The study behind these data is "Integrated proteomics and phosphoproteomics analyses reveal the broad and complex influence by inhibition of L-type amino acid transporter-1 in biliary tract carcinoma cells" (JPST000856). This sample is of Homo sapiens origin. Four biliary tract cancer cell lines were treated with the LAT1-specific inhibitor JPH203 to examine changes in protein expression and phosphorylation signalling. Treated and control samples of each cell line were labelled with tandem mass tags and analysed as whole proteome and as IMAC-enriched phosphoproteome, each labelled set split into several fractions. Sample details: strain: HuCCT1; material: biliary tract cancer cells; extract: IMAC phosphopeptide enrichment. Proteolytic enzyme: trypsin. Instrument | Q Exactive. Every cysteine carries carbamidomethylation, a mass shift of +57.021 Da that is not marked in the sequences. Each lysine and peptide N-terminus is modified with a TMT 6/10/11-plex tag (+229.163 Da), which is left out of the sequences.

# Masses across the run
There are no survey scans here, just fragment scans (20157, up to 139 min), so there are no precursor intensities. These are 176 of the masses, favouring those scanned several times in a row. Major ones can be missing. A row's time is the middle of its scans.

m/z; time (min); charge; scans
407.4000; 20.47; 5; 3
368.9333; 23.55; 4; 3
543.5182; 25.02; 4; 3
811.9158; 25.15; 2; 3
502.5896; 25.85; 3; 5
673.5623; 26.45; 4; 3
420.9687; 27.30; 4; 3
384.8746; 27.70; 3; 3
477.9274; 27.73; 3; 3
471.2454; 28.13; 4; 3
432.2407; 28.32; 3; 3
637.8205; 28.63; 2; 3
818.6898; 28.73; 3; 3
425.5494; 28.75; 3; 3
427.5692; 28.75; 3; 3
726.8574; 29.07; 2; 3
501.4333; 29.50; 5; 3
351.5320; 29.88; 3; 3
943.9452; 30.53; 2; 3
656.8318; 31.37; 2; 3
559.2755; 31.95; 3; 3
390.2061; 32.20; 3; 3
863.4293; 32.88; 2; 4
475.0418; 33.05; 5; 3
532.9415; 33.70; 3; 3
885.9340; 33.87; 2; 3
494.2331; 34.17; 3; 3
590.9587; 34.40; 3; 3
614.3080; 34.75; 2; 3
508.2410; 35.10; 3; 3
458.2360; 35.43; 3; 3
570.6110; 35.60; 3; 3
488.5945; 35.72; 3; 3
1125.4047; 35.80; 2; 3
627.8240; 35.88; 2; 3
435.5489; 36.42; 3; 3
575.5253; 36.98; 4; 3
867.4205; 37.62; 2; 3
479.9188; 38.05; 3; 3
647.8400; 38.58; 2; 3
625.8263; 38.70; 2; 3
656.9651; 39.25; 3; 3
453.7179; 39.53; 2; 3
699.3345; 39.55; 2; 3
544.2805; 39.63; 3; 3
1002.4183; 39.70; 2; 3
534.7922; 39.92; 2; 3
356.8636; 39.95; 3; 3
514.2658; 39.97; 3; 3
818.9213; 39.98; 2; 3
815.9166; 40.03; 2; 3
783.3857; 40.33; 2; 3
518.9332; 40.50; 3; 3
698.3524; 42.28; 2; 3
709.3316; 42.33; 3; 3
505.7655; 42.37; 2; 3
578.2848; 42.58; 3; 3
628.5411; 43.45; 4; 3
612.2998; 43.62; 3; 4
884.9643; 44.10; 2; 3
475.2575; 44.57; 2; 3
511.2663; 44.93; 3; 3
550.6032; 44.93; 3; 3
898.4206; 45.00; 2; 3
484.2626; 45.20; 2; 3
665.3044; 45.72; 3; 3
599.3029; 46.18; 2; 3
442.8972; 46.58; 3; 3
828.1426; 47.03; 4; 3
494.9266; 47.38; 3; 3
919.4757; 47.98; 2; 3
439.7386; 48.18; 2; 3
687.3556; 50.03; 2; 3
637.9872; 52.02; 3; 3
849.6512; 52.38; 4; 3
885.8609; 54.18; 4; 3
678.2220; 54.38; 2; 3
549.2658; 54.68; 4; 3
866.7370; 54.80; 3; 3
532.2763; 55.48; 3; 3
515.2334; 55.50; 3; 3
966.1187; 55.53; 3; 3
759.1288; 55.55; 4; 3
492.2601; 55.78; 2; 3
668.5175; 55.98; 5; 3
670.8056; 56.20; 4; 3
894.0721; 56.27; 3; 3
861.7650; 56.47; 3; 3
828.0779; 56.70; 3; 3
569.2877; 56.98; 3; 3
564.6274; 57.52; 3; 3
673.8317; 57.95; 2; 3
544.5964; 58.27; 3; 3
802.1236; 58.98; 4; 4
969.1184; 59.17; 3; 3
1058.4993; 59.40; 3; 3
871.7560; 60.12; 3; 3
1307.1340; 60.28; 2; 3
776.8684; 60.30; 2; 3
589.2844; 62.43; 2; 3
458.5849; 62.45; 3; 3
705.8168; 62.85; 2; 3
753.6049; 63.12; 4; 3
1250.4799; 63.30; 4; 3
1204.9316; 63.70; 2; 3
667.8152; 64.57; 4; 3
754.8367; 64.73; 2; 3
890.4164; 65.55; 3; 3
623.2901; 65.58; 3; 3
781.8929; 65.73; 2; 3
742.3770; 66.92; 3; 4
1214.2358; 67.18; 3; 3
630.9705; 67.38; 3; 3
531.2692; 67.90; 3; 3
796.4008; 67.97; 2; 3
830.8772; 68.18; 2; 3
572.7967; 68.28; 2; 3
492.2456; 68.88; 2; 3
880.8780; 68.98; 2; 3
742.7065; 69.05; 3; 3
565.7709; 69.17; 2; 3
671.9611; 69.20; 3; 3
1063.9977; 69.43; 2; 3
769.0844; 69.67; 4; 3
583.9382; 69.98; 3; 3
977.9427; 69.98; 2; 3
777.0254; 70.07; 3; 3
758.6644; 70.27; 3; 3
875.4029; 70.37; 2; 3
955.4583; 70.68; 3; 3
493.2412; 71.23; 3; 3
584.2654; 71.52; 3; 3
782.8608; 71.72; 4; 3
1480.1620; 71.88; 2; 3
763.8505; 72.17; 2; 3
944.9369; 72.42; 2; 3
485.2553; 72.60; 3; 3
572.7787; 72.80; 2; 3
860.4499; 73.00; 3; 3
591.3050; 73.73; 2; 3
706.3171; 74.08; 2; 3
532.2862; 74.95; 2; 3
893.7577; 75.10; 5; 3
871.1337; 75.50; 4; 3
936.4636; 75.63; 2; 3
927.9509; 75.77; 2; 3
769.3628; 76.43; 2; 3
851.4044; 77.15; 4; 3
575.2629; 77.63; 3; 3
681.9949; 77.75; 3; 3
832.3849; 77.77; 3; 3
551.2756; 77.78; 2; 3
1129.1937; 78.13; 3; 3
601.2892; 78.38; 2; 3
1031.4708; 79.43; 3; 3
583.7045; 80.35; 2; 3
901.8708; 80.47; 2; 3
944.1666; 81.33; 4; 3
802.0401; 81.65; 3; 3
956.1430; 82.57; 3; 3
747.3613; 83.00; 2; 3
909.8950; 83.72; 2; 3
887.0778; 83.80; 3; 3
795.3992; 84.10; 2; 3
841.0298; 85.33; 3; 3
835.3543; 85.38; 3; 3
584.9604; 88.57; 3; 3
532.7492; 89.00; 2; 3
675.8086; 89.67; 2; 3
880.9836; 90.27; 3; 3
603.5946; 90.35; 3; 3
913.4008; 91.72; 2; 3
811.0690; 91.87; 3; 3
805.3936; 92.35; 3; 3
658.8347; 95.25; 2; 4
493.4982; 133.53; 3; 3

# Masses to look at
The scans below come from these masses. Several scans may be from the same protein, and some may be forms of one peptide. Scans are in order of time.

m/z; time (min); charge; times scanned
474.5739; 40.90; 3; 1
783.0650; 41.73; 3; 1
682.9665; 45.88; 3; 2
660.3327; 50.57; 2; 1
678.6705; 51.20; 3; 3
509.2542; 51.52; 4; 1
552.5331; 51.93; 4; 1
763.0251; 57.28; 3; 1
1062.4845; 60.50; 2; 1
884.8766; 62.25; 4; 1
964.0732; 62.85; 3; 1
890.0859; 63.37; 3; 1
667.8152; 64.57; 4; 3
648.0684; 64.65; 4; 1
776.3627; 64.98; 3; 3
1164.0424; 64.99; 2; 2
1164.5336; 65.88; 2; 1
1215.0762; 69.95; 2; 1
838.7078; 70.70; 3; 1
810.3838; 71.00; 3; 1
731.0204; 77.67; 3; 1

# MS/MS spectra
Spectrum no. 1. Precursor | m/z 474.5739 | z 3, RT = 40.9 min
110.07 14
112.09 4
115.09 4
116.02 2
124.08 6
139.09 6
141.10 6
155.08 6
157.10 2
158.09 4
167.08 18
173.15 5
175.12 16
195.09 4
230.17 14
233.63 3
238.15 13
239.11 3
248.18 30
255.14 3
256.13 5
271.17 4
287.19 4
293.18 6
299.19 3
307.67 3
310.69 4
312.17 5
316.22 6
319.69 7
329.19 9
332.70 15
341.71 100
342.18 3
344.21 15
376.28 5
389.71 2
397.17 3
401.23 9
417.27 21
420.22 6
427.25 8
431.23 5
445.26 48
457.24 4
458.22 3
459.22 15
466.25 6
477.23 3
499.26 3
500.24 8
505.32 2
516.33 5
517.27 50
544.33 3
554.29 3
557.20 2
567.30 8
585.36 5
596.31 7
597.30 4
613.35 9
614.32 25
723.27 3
Best hit: GGTVS[Phospho]PPPGTSR
Certainty: 90%
From: Mitogen-activated protein kinase kinase kinase 11 (MAP3K11, Q16584)
Annotated peaks: R-NH3 immonium = 112.09 | y1-NH3+ = 158.09 | y1+ = 175.12 | whole tag = 230.17 | int. PGT = 256.13 | b1+ = 287.19 | y6++ = 307.67 | a2+ = 316.22 | b2+ = 344.21 | a3+ = 417.27 | y4+ = 420.22 | b3-H2O+ = 427.25 | b3+ = 445.26 | y5-H2O+ = 499.26 | y5-NH3+ = 500.24 | a4+ = 516.33 | y5+ = 517.27 | b4+ = 544.33 | y6-H2O+ = 596.31 | y6-NH3+ = 597.30 | b5-H3PO4+ = 613.35 | y6+ = 614.32

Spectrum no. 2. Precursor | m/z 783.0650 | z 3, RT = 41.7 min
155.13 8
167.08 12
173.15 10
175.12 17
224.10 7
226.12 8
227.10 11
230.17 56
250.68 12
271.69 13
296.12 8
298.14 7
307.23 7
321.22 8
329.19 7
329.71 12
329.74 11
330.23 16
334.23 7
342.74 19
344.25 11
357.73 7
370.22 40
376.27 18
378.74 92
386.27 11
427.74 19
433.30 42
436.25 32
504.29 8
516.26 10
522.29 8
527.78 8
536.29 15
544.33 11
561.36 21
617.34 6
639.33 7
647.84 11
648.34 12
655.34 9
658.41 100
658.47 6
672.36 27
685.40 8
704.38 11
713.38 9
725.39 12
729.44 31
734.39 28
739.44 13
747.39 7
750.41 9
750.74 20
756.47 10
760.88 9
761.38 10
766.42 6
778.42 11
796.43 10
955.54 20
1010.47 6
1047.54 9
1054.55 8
Best hit: RRVN[Deamidated]DAEPGS[Phospho]PEAPQGK
Certainty: 90%
From: ATP-dependent RNA helicase DDX51 (DDX51, Q8N8A6)
Annotated peaks: int. PQ = 226.12 | int. EP = 227.10 | whole tag = 230.17 | b2++ = 271.69 | int. AEP = 298.14 | b3++ = 321.22 | y4++ = 329.71 | b4-NH3++ = 370.22 | y1+ = 376.27 | b4++ = 378.74 | b1+ = 386.27 | b5-NH3++ = 427.74 | y2+ = 433.30 | b5++ = 436.25 | b7-NH3++ = 527.78 | b7++ = 536.29 | y3-NH3+ = 544.33 | y3+ = 561.36 | b10-H3PO4++ = 647.84 | b10-H3PO4++ isotope = 648.34 | y4+ = 658.41 | y5+ = 729.44 | b4-NH3+ = 739.44 | precursor-H3PO4+++ = 750.41 | precursor-H3PO4+++ isotope = 750.74 | b4+ = 756.47 | b12-H3PO4++ = 760.88 | b12-H3PO4++ isotope = 761.38 | y7+ = 955.54 | b7-NH3+ = 1054.55

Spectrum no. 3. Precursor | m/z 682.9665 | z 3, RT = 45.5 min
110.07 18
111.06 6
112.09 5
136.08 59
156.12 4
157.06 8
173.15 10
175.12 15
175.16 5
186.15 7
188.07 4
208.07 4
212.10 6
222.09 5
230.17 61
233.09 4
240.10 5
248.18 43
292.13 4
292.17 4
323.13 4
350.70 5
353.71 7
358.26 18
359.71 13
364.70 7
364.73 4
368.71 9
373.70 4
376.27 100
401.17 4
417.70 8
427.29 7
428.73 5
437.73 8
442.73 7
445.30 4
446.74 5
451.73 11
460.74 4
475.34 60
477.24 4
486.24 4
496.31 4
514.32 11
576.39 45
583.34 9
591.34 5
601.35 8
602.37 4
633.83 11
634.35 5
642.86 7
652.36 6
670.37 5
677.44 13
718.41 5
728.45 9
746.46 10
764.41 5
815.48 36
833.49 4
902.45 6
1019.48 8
Best hit: unassigned

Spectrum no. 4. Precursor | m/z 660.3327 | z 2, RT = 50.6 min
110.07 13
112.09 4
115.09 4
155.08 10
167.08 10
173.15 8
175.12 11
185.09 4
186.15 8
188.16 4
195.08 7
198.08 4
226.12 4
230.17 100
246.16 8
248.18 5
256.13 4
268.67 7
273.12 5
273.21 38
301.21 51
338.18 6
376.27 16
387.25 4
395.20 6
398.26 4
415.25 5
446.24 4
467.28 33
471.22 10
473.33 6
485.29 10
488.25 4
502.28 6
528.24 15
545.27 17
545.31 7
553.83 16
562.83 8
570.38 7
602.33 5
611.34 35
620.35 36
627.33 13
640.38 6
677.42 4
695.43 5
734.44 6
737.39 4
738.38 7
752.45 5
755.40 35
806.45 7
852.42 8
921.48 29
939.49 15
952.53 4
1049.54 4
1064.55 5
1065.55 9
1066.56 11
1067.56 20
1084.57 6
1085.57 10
Best hit: AS[Phospho]PIPGTPDR
Certainty: 70%
Not ruled out: AS[Phospho]PPIGTPDR 15%; APS[Phospho]IPGTPDR 10%
From: Signal-induced proliferation-associated 1-like protein 2 (SIPA1L2, Q9P2F8), if the peptide is right
Annotated peaks (top candidate): R-NH3 immonium = 112.09 | y1+ = 175.12 | whole tag = 230.17 | int. PGT = 256.13 | y2-NH3+ = 273.12 | a1+ = 273.21 | b1+ = 301.21 | b3-H3PO4+ = 467.28 | y4-NH3+ = 471.22 | y4+ = 488.25 | y5-NH3+ = 528.24 | y5+ = 545.27 | precursor-H3PO4++ = 611.34 | b5-H3PO4+ = 677.42 | b6-H3PO4+ = 734.44 | y7-H2O+ = 737.39 | y7-NH3+ = 738.38 | y7+ = 755.40 | y9-H3PO4+ = 921.48

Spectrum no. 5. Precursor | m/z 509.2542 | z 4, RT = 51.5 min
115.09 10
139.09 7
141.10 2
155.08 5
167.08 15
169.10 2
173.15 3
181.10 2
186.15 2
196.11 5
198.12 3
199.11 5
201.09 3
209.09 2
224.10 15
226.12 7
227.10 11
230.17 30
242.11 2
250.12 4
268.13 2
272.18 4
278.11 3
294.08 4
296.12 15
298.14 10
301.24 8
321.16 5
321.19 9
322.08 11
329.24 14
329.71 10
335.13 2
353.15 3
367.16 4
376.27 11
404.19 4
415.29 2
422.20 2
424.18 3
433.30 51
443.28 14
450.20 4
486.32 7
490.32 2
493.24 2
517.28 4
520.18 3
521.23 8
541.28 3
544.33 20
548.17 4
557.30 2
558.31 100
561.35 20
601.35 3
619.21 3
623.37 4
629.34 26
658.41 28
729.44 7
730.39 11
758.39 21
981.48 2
Compared with scan 2, the neutral mass is about 313.19 Da lighter. The peaks in common include that scan's y1+, y2+, y3+, y4+, y4++ and y5+. Moved by the same mass: that scan's b4+ to 443.28 (b2+ here).
Best hit: VNDAEPGS[Phospho]PEAPQGK
Certainty: 99%
From: ATP-dependent RNA helicase DDX51 (DDX51, Q8N8A6)
Annotated peaks: int. AP-CO = 141.10 | int. PG = 155.08 | int. AP = 169.10 | int. PQ-CO = 198.12 | int. EP-CO = 199.11 | int. AE = 201.09 | int. EP-H2O = 209.09 | int. PQ = 226.12 | int. EP = 227.10 | whole tag = 230.17 | int. AEP = 298.14 | a1+ = 301.24 | y4-NH3++ = 321.19 | int. PGS[Phospho] = 322.08 | b1+ = 329.24 | y4++ = 329.71 | y1+ = 376.27 | a2+ = 415.29 | y2+ = 433.30 | b2+ = 443.28 | b3-NH3+ = 541.28 | y3-NH3+ = 544.33 | int. PGS[Phospho]PE = 548.17 | b3+ = 558.31 | y3+ = 561.35 | a4+ = 601.35 | int. PGS[Phospho]PEA = 619.21 | b4+ = 629.34 | y4+ = 658.41 | y5+ = 729.44 | a5+ = 730.39 | b5+ = 758.39 | b8-H3PO4+ = 981.48

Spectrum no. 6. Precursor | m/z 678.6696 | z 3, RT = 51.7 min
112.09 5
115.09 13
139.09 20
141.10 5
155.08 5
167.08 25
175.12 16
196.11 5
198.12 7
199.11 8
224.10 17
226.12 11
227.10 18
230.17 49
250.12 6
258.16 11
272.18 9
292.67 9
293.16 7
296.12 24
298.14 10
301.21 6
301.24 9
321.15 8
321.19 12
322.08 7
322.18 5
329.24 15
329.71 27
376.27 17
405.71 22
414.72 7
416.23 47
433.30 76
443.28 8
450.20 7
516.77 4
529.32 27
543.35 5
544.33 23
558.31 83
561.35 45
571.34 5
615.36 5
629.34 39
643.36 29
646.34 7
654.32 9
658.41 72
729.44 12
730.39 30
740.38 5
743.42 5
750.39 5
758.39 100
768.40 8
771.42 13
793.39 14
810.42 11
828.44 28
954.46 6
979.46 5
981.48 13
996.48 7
Same neutral mass as scan 5, at another charge and at about the same time. The peaks in common include scan 5's b4+, b5+, y1+, y2+, y3+, y4+, y4++ and y5+.
Best hit: VNDAEPGS[Phospho]PEAPQGK
Certainty: 99%
From: ATP-dependent RNA helicase DDX51 (DDX51, Q8N8A6)
Annotated peaks: int. PG = 155.08 | int. PQ-CO = 198.12 | int. EP-CO = 199.11 | int. PQ = 226.12 | int. EP = 227.10 | whole tag = 230.17 | int. AEP = 298.14 | a1+ = 301.24 | y4-NH3++ = 321.19 | int. PGS[Phospho] = 322.08 | b1+ = 329.24 | y4++ = 329.71 | y1+ = 376.27 | y2+ = 433.30 | b2+ = 443.28 | y3-H2O+ = 543.35 | y3-NH3+ = 544.33 | b3+ = 558.31 | y3+ = 561.35 | b4+ = 629.34 | y4+ = 658.41 | y5+ = 729.44 | a5+ = 730.39 | b5-H2O+ = 740.38 | b5+ = 758.39 | b8-H3PO4+ = 981.48

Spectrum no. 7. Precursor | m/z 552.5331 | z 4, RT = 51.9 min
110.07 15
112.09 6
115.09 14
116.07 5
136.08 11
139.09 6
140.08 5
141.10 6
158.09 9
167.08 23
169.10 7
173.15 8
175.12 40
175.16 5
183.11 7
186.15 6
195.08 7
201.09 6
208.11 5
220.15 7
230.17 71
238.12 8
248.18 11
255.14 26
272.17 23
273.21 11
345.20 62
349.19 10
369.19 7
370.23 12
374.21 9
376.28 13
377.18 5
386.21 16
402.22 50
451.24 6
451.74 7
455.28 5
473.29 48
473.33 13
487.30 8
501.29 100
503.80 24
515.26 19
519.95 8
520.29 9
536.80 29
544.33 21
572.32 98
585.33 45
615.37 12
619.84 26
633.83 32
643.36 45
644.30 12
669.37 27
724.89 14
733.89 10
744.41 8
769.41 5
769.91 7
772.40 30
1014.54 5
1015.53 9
Best hit: N[Deamidated]GVAAEVS[Phospho]PAKEENPR
Certainty: 90%
From: HIRA-interacting protein 3 (HIRIP3, Q9BW71)
Annotated peaks: R-NH3 immonium = 112.09 | int. PA-CO = 141.10 | y1-NH3+ = 158.09 | int. PA = 169.10 | y1+ = 175.12 | int. AE = 201.09 | whole tag = 230.17 | y2-NH3+ = 255.14 | y2+ = 272.17 | b1+ = 345.20 | y3-NH3+ = 369.19 | y3+ = 386.21 | b2+ = 402.22 | a3+ = 473.29 | b3+ = 501.29 | y4+ = 515.26 | y7++ = 536.80 | a4+ = 544.33 | b4+ = 572.32 | y8++ = 585.33 | a5+ = 615.37 | y9-H3PO4++ = 619.84 | b5+ = 643.36 | y5+ = 644.30 | y10-H3PO4++ = 669.37 | y11-H3PO4++ = 733.89 | a6+ = 744.41 | y12-H3PO4++ = 769.41 | y12-H3PO4++ isotope = 769.91 | b6+ = 772.40

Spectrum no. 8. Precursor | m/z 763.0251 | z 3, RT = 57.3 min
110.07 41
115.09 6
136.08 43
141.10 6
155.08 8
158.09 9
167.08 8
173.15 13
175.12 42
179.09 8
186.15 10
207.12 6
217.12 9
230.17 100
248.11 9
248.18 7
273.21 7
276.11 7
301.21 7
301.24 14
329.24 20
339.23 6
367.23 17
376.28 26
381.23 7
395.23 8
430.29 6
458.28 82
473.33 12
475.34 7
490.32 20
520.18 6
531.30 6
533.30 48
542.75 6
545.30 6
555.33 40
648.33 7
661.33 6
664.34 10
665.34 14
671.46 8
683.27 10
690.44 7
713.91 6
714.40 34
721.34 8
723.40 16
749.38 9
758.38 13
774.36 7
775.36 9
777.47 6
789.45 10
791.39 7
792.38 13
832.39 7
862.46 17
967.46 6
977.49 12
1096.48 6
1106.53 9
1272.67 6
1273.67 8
Best hit: VEPPHS[Phospho]SHEDLTDGLSTR selected as M+1
Certainty: 70%
Not ruled out: VEPPHSS[Phospho]HEDLTDGLSTR selected as M+1 30%
From: Transmembrane protein 94 (TMEM94, Q12767)
Annotated peaks (top candidate): H immonium = 110.07 | y1-NH3+ = 158.09 | y1+ = 175.12 | whole tag = 230.17 | a1+ = 301.24 | b1+ = 329.24 | b5++ = 395.23 | a2+ = 430.29 | b2+ = 458.28 | y5+ = 533.30 | b3+ = 555.33 | y6+ = 648.33 | y7+ = 749.38 | b5+ = 789.45 | y8+ = 862.46 | y9+ = 977.49 | y10+ = 1106.53

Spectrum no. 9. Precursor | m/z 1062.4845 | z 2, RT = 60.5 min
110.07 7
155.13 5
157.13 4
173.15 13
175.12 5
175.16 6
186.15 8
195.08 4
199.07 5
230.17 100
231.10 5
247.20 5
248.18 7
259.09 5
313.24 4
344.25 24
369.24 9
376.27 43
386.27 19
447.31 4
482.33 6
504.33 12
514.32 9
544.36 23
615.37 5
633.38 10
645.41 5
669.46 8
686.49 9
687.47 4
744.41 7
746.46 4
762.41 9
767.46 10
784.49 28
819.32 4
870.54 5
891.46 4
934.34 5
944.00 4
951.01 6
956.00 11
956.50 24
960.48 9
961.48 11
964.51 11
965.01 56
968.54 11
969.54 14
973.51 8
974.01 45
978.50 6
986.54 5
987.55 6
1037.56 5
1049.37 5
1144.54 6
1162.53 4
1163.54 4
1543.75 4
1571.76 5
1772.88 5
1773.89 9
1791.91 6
Best hit: RLLGDS[Phospho]DS[Phospho]EEEQK
Certainty: 99%
From: HIRA-interacting protein 3 (HIRIP3, Q9BW71)
Annotated peaks: whole tag = 230.17 | y1+ = 376.27 | b1+ = 386.27 | b2-NH3+ = 482.33 | y2+ = 504.33 | y3-H2O+ = 615.37 | y3+ = 633.38 | b4+ = 669.46 | y4-H2O+ = 744.41 | y4+ = 762.41 | b5-NH3+ = 767.46 | b5+ = 784.49 | y5+ = 891.46 | y6-H3PO4+ = 960.48 | b7-H3PO4+ = 968.54

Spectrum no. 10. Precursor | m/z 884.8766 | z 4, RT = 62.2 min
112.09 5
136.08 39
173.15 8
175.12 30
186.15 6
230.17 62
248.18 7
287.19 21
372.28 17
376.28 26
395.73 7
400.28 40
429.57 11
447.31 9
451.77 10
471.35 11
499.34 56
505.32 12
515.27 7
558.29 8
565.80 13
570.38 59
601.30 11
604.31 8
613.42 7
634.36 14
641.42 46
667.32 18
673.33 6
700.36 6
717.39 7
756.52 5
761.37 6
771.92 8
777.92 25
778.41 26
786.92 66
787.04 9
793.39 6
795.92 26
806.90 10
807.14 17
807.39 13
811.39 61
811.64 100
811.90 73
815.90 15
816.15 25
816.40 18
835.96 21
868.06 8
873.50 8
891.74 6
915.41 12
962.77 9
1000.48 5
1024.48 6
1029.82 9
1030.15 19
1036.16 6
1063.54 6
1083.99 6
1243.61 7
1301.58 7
Best hit: GLVAAYS[Phospho]GES[Phospho]DS[Phospho]EEEQERGGPEREEK
Certainty: 90%
From: RNA-binding protein 10 (RBM10, P98175)
Annotated peaks: R-NH3 immonium = 112.09 | Y immonium = 136.08 | whole tag = 230.17 | b1+ = 287.19 | a2+ = 372.28 | y1+ = 376.28 | y4++ = 395.73 | b2+ = 400.28 | y9+++ = 429.57 | a3+ = 471.35 | b3+ = 499.34 | y2+ = 505.32 | y11+++ = 515.27 | y12+++ = 558.29 | y8++ = 565.80 | b4+ = 570.38 | y13+++ = 601.30 | a5+ = 613.42 | y3+ = 634.36 | b5+ = 641.42 | b7-H3PO4+ = 873.50 | y15-H3PO4++ = 1000.48

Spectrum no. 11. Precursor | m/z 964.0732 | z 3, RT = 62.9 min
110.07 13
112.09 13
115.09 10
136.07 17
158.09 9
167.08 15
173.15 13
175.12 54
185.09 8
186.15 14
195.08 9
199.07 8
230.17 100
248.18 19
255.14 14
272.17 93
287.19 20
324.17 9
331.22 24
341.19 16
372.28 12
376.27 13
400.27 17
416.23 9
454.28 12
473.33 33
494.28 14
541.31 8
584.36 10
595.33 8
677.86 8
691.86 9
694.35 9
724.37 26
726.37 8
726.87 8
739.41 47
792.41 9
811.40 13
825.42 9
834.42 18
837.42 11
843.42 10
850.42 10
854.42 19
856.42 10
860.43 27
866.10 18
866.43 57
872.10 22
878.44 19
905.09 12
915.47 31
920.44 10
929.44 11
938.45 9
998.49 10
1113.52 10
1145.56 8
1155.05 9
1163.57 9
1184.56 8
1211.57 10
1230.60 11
Best hit: TYTESQSSLRSSYS[Phospho]S[Phospho]PTSLS[Phospho]PR
Certainty: 90%
Not ruled out: TYTESQSSLRSSYSS[Phospho]PT[Phospho]SLS[Phospho]PR 5%
From: PDZ and LIM domain protein 2 (PDLIM2, Q96JY6)
Annotated peaks (top candidate): R-NH3 immonium = 112.09 | Y immonium = 136.07 | y1-NH3+ = 158.09 | y1+ = 175.12 | whole tag = 230.17 | y2-NH3+ = 255.14 | y2+ = 272.17 | b1+ = 331.22 | y3-H3PO4+ = 341.19 | y4-H3PO4+ = 454.28 | b2+ = 494.28 | y5-H3PO4+ = 541.31 | b3+ = 595.33 | b10++ = 691.86 | b4+ = 724.37 | b11-H2O++ = 726.37 | b11-H2O++ isotope = 726.87 | y7-H3PO4+ = 739.41 | b5+ = 811.40 | b13++ = 860.43 | b8+ = 1113.52

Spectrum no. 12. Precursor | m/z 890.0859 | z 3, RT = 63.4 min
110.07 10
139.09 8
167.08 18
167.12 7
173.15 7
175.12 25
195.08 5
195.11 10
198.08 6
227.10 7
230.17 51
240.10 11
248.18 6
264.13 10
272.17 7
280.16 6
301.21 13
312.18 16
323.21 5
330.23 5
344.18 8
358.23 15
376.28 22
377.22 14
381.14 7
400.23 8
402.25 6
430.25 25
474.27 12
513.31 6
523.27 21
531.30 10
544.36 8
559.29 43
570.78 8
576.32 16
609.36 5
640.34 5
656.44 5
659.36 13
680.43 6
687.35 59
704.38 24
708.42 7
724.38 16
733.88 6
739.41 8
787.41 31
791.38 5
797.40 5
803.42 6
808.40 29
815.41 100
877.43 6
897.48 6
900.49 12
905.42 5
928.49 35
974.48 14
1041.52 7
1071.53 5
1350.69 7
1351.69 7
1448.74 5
Best hit: AEEQQLPPPLS[Phospho]PPS[Phospho]PSTPNHR
Certainty: 99%
From: Myosin phosphatase Rho-interacting protein (MPRIP, Q6WCQ1)
Annotated peaks: H immonium = 110.07 | int. PP-CO = 167.12 | y1+ = 175.12 | int. PP = 195.11 | whole tag = 230.17 | b1+ = 301.21 | y2+ = 312.18 | a2+ = 402.25 | b2+ = 430.25 | y4+ = 523.27 | a3+ = 531.30 | b3+ = 559.29 | a4+ = 659.36 | b4+ = 687.35 | a5+ = 787.41 | y7-NH3+ = 791.38 | b5-H2O+ = 797.40 | y7+ = 808.40 | b5+ = 815.41 | y8-H3PO4+ = 877.43 | a6+ = 900.49 | b6+ = 928.49 | y9-H3PO4+ = 974.48 | y10-H3PO4+ = 1071.53

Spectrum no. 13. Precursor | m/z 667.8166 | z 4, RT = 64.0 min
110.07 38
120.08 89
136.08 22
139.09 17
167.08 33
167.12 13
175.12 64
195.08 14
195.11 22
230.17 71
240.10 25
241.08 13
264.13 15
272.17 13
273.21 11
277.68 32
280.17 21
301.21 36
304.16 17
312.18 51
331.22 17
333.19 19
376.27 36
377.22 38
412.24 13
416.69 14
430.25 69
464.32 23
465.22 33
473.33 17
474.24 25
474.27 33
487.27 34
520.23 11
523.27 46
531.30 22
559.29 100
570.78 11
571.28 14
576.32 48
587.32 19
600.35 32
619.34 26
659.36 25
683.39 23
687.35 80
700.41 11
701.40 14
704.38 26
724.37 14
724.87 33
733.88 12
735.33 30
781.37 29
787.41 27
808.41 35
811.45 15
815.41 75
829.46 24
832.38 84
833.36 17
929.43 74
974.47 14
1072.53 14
The same neutral mass as scan 12, in a different charge state. Recurring here: scan 12's b2+, b3+, b4+, b5+, y1+, y2+, y4+ and y7+.
Best hit: AEEQQLPPPLS[Phospho]PPS[Phospho]PSTPNHR
Certainty: 95%
From: Myosin phosphatase Rho-interacting protein (MPRIP, Q6WCQ1)
Annotated peaks: H immonium = 110.07 | y1+ = 175.12 | whole tag = 230.17 | a1+ = 273.21 | b1+ = 301.21 | y2+ = 312.18 | b2-H2O+ = 412.24 | b2+ = 430.25 | y4+ = 523.27 | a3+ = 531.30 | b3+ = 559.29 | a4+ = 659.36 | b4+ = 687.35 | a5+ = 787.41 | y7+ = 808.41 | b5+ = 815.41 | y9-H3PO4+ = 974.47

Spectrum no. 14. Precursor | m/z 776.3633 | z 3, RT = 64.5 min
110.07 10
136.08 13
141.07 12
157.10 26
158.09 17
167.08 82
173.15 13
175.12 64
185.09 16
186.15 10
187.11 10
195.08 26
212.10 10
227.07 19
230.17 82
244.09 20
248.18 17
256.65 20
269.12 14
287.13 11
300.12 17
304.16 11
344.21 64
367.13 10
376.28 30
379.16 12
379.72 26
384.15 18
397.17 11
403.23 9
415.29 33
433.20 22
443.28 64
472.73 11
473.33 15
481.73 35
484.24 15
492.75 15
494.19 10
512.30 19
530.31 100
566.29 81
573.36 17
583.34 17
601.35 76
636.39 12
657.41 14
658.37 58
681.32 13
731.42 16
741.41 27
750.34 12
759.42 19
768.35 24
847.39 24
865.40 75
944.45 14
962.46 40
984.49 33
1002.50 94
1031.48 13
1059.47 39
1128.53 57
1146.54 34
Best hit: NVSAGTQDVPS[Phospho]PPSDYVER
Certainty: 99%
From: Occludin (OCLN, Q16625)
Annotated peaks: Y immonium = 136.08 | int. PS-CO = 157.10 | y1-NH3+ = 158.09 | int. PS-H2O = 167.08 | y1+ = 175.12 | int. PS = 185.09 | int. VS = 187.11 | whole tag = 230.17 | int. QD = 244.09 | y2-NH3+ = 287.13 | int. PSD = 300.12 | y2+ = 304.16 | b1+ = 344.21 | int. PPSD = 397.17 | y3+ = 403.23 | a2+ = 415.29 | y7++ = 433.20 | b2+ = 443.28 | y8-H2O++ = 472.73 | y8++ = 481.73 | b3-H2O+ = 512.30 | b3+ = 530.31 | y4+ = 566.29 | a4+ = 573.36 | b4-H2O+ = 583.34 | b4+ = 601.35 | b5+ = 658.37 | y5+ = 681.32 | a6+ = 731.42 | b6-H2O+ = 741.41 | y6-H2O+ = 750.34 | b6+ = 759.42 | y6+ = 768.35 | y7-H2O+ = 847.39 | y7+ = 865.40 | y8-H2O+ = 944.45 | y8+ = 962.46 | b8-H2O+ = 984.49 | b8+ = 1002.50 | y9-H3PO4+ = 1031.48 | y10-H3PO4+ = 1128.53

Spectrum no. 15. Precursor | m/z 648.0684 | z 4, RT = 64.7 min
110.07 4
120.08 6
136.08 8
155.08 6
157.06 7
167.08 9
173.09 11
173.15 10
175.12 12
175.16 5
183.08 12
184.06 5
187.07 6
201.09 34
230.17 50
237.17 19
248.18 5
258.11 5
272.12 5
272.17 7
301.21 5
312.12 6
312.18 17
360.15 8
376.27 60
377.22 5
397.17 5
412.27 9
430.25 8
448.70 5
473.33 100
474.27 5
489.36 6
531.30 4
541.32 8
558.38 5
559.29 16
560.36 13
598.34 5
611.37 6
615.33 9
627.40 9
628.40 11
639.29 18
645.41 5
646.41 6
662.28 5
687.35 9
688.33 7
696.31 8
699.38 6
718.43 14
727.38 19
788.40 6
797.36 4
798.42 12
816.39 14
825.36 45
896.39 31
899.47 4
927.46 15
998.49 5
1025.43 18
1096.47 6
Best hit: no confident match

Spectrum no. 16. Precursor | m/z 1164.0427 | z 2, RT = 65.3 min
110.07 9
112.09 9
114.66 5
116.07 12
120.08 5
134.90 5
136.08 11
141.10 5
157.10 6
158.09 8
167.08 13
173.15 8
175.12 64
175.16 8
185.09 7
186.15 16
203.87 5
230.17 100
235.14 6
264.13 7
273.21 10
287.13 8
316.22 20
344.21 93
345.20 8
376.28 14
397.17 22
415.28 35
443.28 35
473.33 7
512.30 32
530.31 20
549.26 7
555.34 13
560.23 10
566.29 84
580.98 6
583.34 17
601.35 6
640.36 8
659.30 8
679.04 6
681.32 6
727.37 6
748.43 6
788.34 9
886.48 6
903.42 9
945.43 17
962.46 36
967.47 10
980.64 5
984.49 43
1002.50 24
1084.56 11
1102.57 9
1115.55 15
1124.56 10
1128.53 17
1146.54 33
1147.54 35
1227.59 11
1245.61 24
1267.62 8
The same neutral mass as scan 14, in a different charge state. A modification may sit on another residue here, which would move the fragments between the two sites. The peaks in common include that scan's b1+, b2+, b3+, b4+, y1+, y4+, y5+ and y8+.
Best hit: NVSAGT[Phospho]QDVPSPPSDYVER
Certainty: 70%
Not ruled out: NVSAGTQDVPS[Phospho]PPSDYVER 25%
From: Occludin (OCLN, Q16625)
Annotated peaks (top candidate): R-NH3 immonium = 112.09 | Y immonium = 136.08 | int. PS-CO = 157.10 | y1-NH3+ = 158.09 | int. PS-H2O = 167.08 | y1+ = 175.12 | int. PS = 185.09 | whole tag = 230.17 | y2-NH3+ = 287.13 | a1+ = 316.22 | b1+ = 344.21 | int. PPSD = 397.17 | a2+ = 415.28 | b2+ = 443.28 | b3-H2O+ = 512.30 | b3+ = 530.31 | y4-NH3+ = 549.26 | int. PPSDY = 560.23 | y4+ = 566.29 | b4-H2O+ = 583.34 | b4+ = 601.35 | b5-H2O+ = 640.36 | int. PPSDYV = 659.30 | y5+ = 681.32 | y8-NH3+ = 945.43 | y8+ = 962.46 | b8-H3PO4+ = 984.49 | y10-H2O+ = 1128.53 | y10+ = 1146.54 | y10+ isotope = 1147.54 | y11-H2O+ = 1227.59 | y11+ = 1245.61

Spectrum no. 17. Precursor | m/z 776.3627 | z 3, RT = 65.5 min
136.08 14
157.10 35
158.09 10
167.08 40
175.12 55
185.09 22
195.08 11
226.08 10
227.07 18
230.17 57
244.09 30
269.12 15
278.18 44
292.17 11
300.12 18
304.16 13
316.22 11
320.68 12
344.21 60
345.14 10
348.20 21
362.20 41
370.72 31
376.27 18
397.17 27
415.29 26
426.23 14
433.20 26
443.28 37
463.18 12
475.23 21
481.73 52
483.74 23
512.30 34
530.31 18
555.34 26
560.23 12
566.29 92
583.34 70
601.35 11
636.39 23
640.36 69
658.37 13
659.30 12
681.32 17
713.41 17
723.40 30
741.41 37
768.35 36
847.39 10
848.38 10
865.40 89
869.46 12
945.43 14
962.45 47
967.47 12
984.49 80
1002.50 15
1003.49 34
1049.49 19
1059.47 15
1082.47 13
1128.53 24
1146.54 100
The same precursor as scan 14. A modification may sit on another residue here, which would move the fragments between the two sites. The peaks in common include scan 14's y2+, y4+, y5+, y6+, y7+, y7++, y8+ and y8++.
Best hit: NVSAGT[Phospho]QDVPSPPSDYVER
Certainty: 65%
Not ruled out: NVS[Phospho]AGTQDVPSPPSDYVER 35%
From: Occludin (OCLN, Q16625)
Annotated peaks (top candidate): Y immonium = 136.08 | int. PS-CO = 157.10 | y1-NH3+ = 158.09 | int. PS-H2O = 167.08 | y1+ = 175.12 | int. PS = 185.09 | whole tag = 230.17 | int. QD = 244.09 | int. PSD = 300.12 | y2+ = 304.16 | a1+ = 316.22 | b1+ = 344.21 | int. PPSD = 397.17 | a2+ = 415.29 | y7++ = 433.20 | b2+ = 443.28 | int. PSDY = 463.18 | y8++ = 481.73 | b3-H2O+ = 512.30 | b3+ = 530.31 | int. PPSDY = 560.23 | y4+ = 566.29 | b4-H2O+ = 583.34 | b4+ = 601.35 | b5-H2O+ = 640.36 | b5+ = 658.37 | int. PPSDYV = 659.30 | y5+ = 681.32 | b6-H3PO4+ = 741.41 | y6+ = 768.35 | y7-H2O+ = 847.39 | y7+ = 865.40 | b7-H3PO4+ = 869.46 | y8-NH3+ = 945.43 | y8+ = 962.45 | b8-H3PO4+ = 984.49 | y9+ = 1049.49 | b8+ = 1082.47 | y10-H2O+ = 1128.53 | y10+ = 1146.54

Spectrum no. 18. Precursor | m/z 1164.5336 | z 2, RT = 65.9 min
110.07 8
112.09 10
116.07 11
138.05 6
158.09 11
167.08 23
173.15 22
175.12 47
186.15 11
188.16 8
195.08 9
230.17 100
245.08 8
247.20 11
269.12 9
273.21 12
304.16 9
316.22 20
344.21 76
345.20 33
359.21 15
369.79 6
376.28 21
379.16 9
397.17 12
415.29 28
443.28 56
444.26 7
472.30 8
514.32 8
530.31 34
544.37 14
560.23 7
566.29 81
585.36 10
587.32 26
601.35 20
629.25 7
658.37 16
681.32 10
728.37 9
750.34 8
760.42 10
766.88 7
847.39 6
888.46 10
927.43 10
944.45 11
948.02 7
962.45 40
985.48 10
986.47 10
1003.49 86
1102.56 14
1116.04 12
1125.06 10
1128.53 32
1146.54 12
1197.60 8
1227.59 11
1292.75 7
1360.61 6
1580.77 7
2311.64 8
Best hit: NVSAGTQDVPS[Phospho]PPSDYVER selected as M+1
Certainty: 85%
Not ruled out: NVSAGTQDVPSPPS[Phospho]DYVER selected as M+1 15%
From: Occludin (OCLN, Q16625)
Annotated peaks (top candidate): R-NH3 immonium = 112.09 | y1-NH3+ = 158.09 | y1+ = 175.12 | whole tag = 230.17 | y2+ = 304.16 | a1+ = 316.22 | b1+ = 344.21 | int. PPSD = 397.17 | a2+ = 415.29 | b2+ = 443.28 | b3+ = 530.31 | int. PPSDY = 560.23 | y4+ = 566.29 | b4+ = 601.35 | b5+ = 658.37 | y5+ = 681.32 | y6-H2O+ = 750.34 | y7-H2O+ = 847.39 | y8-H2O+ = 944.45 | y8+ = 962.45 | b8-NH3+ = 985.48 | y10-H3PO4+ = 1128.53 | y11-H3PO4+ = 1227.59

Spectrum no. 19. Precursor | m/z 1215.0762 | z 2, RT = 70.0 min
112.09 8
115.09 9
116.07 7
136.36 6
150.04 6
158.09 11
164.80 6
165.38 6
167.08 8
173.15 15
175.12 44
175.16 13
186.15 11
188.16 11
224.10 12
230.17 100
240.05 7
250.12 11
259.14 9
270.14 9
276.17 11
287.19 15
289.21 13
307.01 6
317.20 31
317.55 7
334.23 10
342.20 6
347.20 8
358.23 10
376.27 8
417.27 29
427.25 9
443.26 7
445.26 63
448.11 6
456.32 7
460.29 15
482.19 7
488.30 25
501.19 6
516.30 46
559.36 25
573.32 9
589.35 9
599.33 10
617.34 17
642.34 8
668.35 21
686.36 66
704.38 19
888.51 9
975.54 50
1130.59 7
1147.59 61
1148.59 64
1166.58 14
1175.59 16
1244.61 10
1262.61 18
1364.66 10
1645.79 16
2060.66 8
Best hit: SQATSPGQT[Phospho]N[Deamidated]GDSSLEVLATR
Certainty: 85%
From: PDZ and LIM domain protein 2 (PDLIM2, Q96JY6)
Annotated peaks: R-NH3 immonium = 112.09 | y1-NH3+ = 158.09 | y1+ = 175.12 | whole tag = 230.17 | y2-NH3+ = 259.14 | y2+ = 276.17 | a1+ = 289.21 | b1+ = 317.20 | y3+ = 347.20 | a2+ = 417.27 | b2-H2O+ = 427.25 | y4-NH3+ = 443.26 | b2+ = 445.26 | y4+ = 460.29 | a3+ = 488.30 | b3+ = 516.30 | y5+ = 559.36 | a4+ = 589.35 | b4-H2O+ = 599.33 | b4+ = 617.34 | b5-H2O+ = 686.36 | b5+ = 704.38 | y8+ = 888.51 | y9+ = 975.54 | y11+ = 1147.59 | y11+ isotope = 1148.59 | y12-H2O+ = 1244.61 | y12+ = 1262.61

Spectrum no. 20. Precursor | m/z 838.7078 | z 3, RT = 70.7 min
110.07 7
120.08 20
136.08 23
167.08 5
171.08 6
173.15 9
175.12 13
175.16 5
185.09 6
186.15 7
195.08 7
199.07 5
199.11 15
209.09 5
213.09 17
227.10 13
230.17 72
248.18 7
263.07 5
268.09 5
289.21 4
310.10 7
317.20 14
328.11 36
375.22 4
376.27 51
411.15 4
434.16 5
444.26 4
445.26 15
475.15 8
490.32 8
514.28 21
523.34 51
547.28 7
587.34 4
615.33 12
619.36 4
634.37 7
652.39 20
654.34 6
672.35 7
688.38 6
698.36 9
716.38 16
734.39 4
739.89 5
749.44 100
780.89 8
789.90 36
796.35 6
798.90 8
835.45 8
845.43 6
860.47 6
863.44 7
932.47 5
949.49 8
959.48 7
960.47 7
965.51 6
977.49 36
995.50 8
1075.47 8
Best hit: SQS[Phospho]TTFNPDDM[Oxidation]SEPEFK
Certainty: 75%
Not ruled out: SQST[Phospho]TFNPDDM[Oxidation]SEPEFK 15%; SQSTT[Phospho]FNPDDM[Oxidation]SEPEFK 10%
From: Isoform 2 of Liprin-beta-1 (PPFIBP1, Q86W92-2) (or a close relative)
Annotated peaks (top candidate): F immonium = 120.08 | int. PD-CO = 185.09 | int. EP-CO = 199.11 | int. EP-H2O = 209.09 | int. PD = 213.09 | int. EP = 227.10 | whole tag = 230.17 | int. DM[Oxidation] = 263.07 | a1+ = 289.21 | b1+ = 317.20 | int. PDD = 328.11 | y4++ = 375.22 | y1+ = 376.27 | b2+ = 445.26 | int. PDDM[Oxidation] = 475.15 | b3-H3PO4+ = 514.28 | y2+ = 523.34 | b4-H3PO4+ = 615.33 | y3-H2O+ = 634.37 | y3+ = 652.39 | b5-H3PO4+ = 716.38 | y4+ = 749.44 | b5-H2O+ = 796.35 | y5-H2O+ = 860.47 | b6-H3PO4+ = 863.44 | y6+ = 965.51 | b7-H3PO4+ = 977.49 | b7+ = 1075.47

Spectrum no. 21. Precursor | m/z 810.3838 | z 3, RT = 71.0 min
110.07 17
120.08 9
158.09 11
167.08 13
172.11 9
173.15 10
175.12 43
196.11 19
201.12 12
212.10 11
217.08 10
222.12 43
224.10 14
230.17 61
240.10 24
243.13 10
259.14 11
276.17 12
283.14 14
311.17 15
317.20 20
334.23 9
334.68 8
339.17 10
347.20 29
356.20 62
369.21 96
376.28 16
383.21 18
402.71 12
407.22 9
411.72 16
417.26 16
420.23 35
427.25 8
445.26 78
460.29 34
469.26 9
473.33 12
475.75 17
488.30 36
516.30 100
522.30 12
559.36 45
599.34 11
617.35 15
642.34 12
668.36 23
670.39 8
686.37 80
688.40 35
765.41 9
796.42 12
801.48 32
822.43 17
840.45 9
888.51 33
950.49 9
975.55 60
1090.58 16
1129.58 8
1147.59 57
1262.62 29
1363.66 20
Best hit: SQATS[Phospho]PGQTNGDSSLEVLATR selected as M+1
Certainty: 75%
Not ruled out: SQATSPGQT[Phospho]N[Deamidated]GDSSLEVLATR 20%
From: PDZ and LIM domain protein 2 (PDLIM2, Q96JY6)
Annotated peaks (top candidate): y1-NH3+ = 158.09 | y1+ = 175.12 | int. SL = 201.12 | whole tag = 230.17 | int. LE = 243.13 | y2-NH3+ = 259.14 | y2+ = 276.17 | int. PGQ = 283.14 | b1+ = 317.20 | y3+ = 347.20 | a2+ = 417.26 | b2-H2O+ = 427.25 | b2+ = 445.26 | y4+ = 460.29 | a3+ = 488.30 | b3+ = 516.30 | y5+ = 559.36 | b4-H2O+ = 599.34 | b4+ = 617.35 | y6-H2O+ = 670.39 | b5-H3PO4+ = 686.37 | y6+ = 688.40 | y7+ = 801.48 | b7-H3PO4+ = 840.45 | y8+ = 888.51 | y9+ = 975.55 | y10+ = 1090.58 | y11-H2O+ = 1129.58 | y11+ = 1147.59

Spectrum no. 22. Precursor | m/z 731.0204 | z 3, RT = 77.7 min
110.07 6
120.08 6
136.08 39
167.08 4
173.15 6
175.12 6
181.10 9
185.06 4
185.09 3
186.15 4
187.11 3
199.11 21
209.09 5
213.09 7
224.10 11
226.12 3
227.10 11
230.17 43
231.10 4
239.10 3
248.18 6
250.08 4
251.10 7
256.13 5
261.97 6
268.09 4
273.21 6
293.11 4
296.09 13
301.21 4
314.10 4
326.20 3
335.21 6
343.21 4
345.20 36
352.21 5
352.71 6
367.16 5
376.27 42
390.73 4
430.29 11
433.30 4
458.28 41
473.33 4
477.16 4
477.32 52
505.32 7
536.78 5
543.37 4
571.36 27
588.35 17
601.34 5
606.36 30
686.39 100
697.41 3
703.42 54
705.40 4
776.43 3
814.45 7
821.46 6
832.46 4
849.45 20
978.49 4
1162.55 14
Best hit: DIIDYES[Phospho]DVEPETK
Certainty: 99%
From: DNA annealing helicase and endonuclease ZRANB3 (ZRANB3, Q5FWF4)
Annotated peaks: Y immonium = 136.08 | int. EP-CO = 199.11 | int. EP-H2O = 209.09 | int. ET-H2O = 213.09 | int. EP = 227.10 | whole tag = 230.17 | int. ET = 231.10 | int. YE = 293.11 | y4-H2O++ = 343.21 | b1+ = 345.20 | y4++ = 352.21 | y1+ = 376.27 | a2+ = 430.29 | b2+ = 458.28 | y2+ = 477.32 | a3+ = 543.37 | b3+ = 571.36 | y3-H2O+ = 588.35 | y3+ = 606.36 | b4+ = 686.39 | y4+ = 703.42 | y5-H2O+ = 814.45 | a5+ = 821.46 | y5+ = 832.46 | b5+ = 849.45 | b6+ = 978.49 | b8-H3PO4+ = 1162.55

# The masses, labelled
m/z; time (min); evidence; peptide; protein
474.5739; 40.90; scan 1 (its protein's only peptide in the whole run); GGTVS[Phospho]PPPGTSR; MAP3K11 (rests on one peptide)
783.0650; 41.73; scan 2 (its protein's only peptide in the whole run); RRVN[Deamidated]DAEPGS[Phospho]PEAPQGK; DDX51 (rests on one peptide)
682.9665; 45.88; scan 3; unknown; -
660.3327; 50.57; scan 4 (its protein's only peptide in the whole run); AS[Phospho]PIPGTPDR (uncertain); SIPA1L2, if the peptide is right (rests on one peptide)
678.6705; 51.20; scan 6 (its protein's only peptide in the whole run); VNDAEPGS[Phospho]PEAPQGK; DDX51 (rests on one peptide)
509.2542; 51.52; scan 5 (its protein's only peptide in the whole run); VNDAEPGS[Phospho]PEAPQGK; DDX51 (rests on one peptide)
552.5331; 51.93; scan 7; N[Deamidated]GVAAEVS[Phospho]PAKEENPR; HIRIP3
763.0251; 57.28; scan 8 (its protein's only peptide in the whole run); VEPPHS[Phospho]SHEDLTDGLSTR selected as M+1 (site uncertain); TMEM94 (rests on one peptide)
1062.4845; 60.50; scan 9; RLLGDS[Phospho]DS[Phospho]EEEQK; HIRIP3
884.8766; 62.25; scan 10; GLVAAYS[Phospho]GES[Phospho]DS[Phospho]EEEQERGGPEREEK; RBM10
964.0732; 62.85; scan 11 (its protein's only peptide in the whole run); TYTESQSSLRSSYS[Phospho]S[Phospho]PTSLS[Phospho]PR (site uncertain); PDLIM2 (rests on one peptide)
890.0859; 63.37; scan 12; AEEQQLPPPLS[Phospho]PPS[Phospho]PSTPNHR; MPRIP
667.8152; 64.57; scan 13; AEEQQLPPPLS[Phospho]PPS[Phospho]PSTPNHR; MPRIP
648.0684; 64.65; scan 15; unknown; -
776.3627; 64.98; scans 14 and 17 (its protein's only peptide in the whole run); NVSAGTQDVPS[Phospho]PPSDYVER; OCLN (rests on one peptide)
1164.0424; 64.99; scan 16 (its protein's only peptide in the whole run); NVSAGT[Phospho]QDVPSPPSDYVER (site uncertain); OCLN (rests on one peptide)
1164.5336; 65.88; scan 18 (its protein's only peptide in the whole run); NVSAGTQDVPS[Phospho]PPSDYVER selected as M+1 (site uncertain); OCLN (rests on one peptide)
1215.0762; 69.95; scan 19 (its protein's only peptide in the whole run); SQATSPGQT[Phospho]N[Deamidated]GDSSLEVLATR; PDLIM2 (rests on one peptide)
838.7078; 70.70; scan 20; SQS[Phospho]TTFNPDDM[Oxidation]SEPEFK (site uncertain); PPFIBP1 (or a close relative)
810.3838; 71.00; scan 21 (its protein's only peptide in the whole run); SQATS[Phospho]PGQTNGDSSLEVLATR selected as M+1 (modification uncertain); PDLIM2 (rests on one peptide)
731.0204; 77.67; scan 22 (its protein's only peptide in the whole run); DIIDYES[Phospho]DVEPETK; ZRANB3 (rests on one peptide)

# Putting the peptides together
- Scans 2, 5 and 6: 2 peptides of ATP-dependent RNA helicase DDX51 (DDX51, Q8N8A6). These scans cover residues 74-90 of its 666 residues.
- Scans 7 and 9: 2 peptides of HIRA-interacting protein 3 (HIRIP3, Q9BW71). These scans cover residues 118-133 and 284-296 of its 556 residues.
- Scans 11, 19 and 21: 2 peptides of PDZ and LIM domain protein 2 (PDLIM2, Q96JY6). These scans cover residues 83-103 and 110-131 of its 352 residues.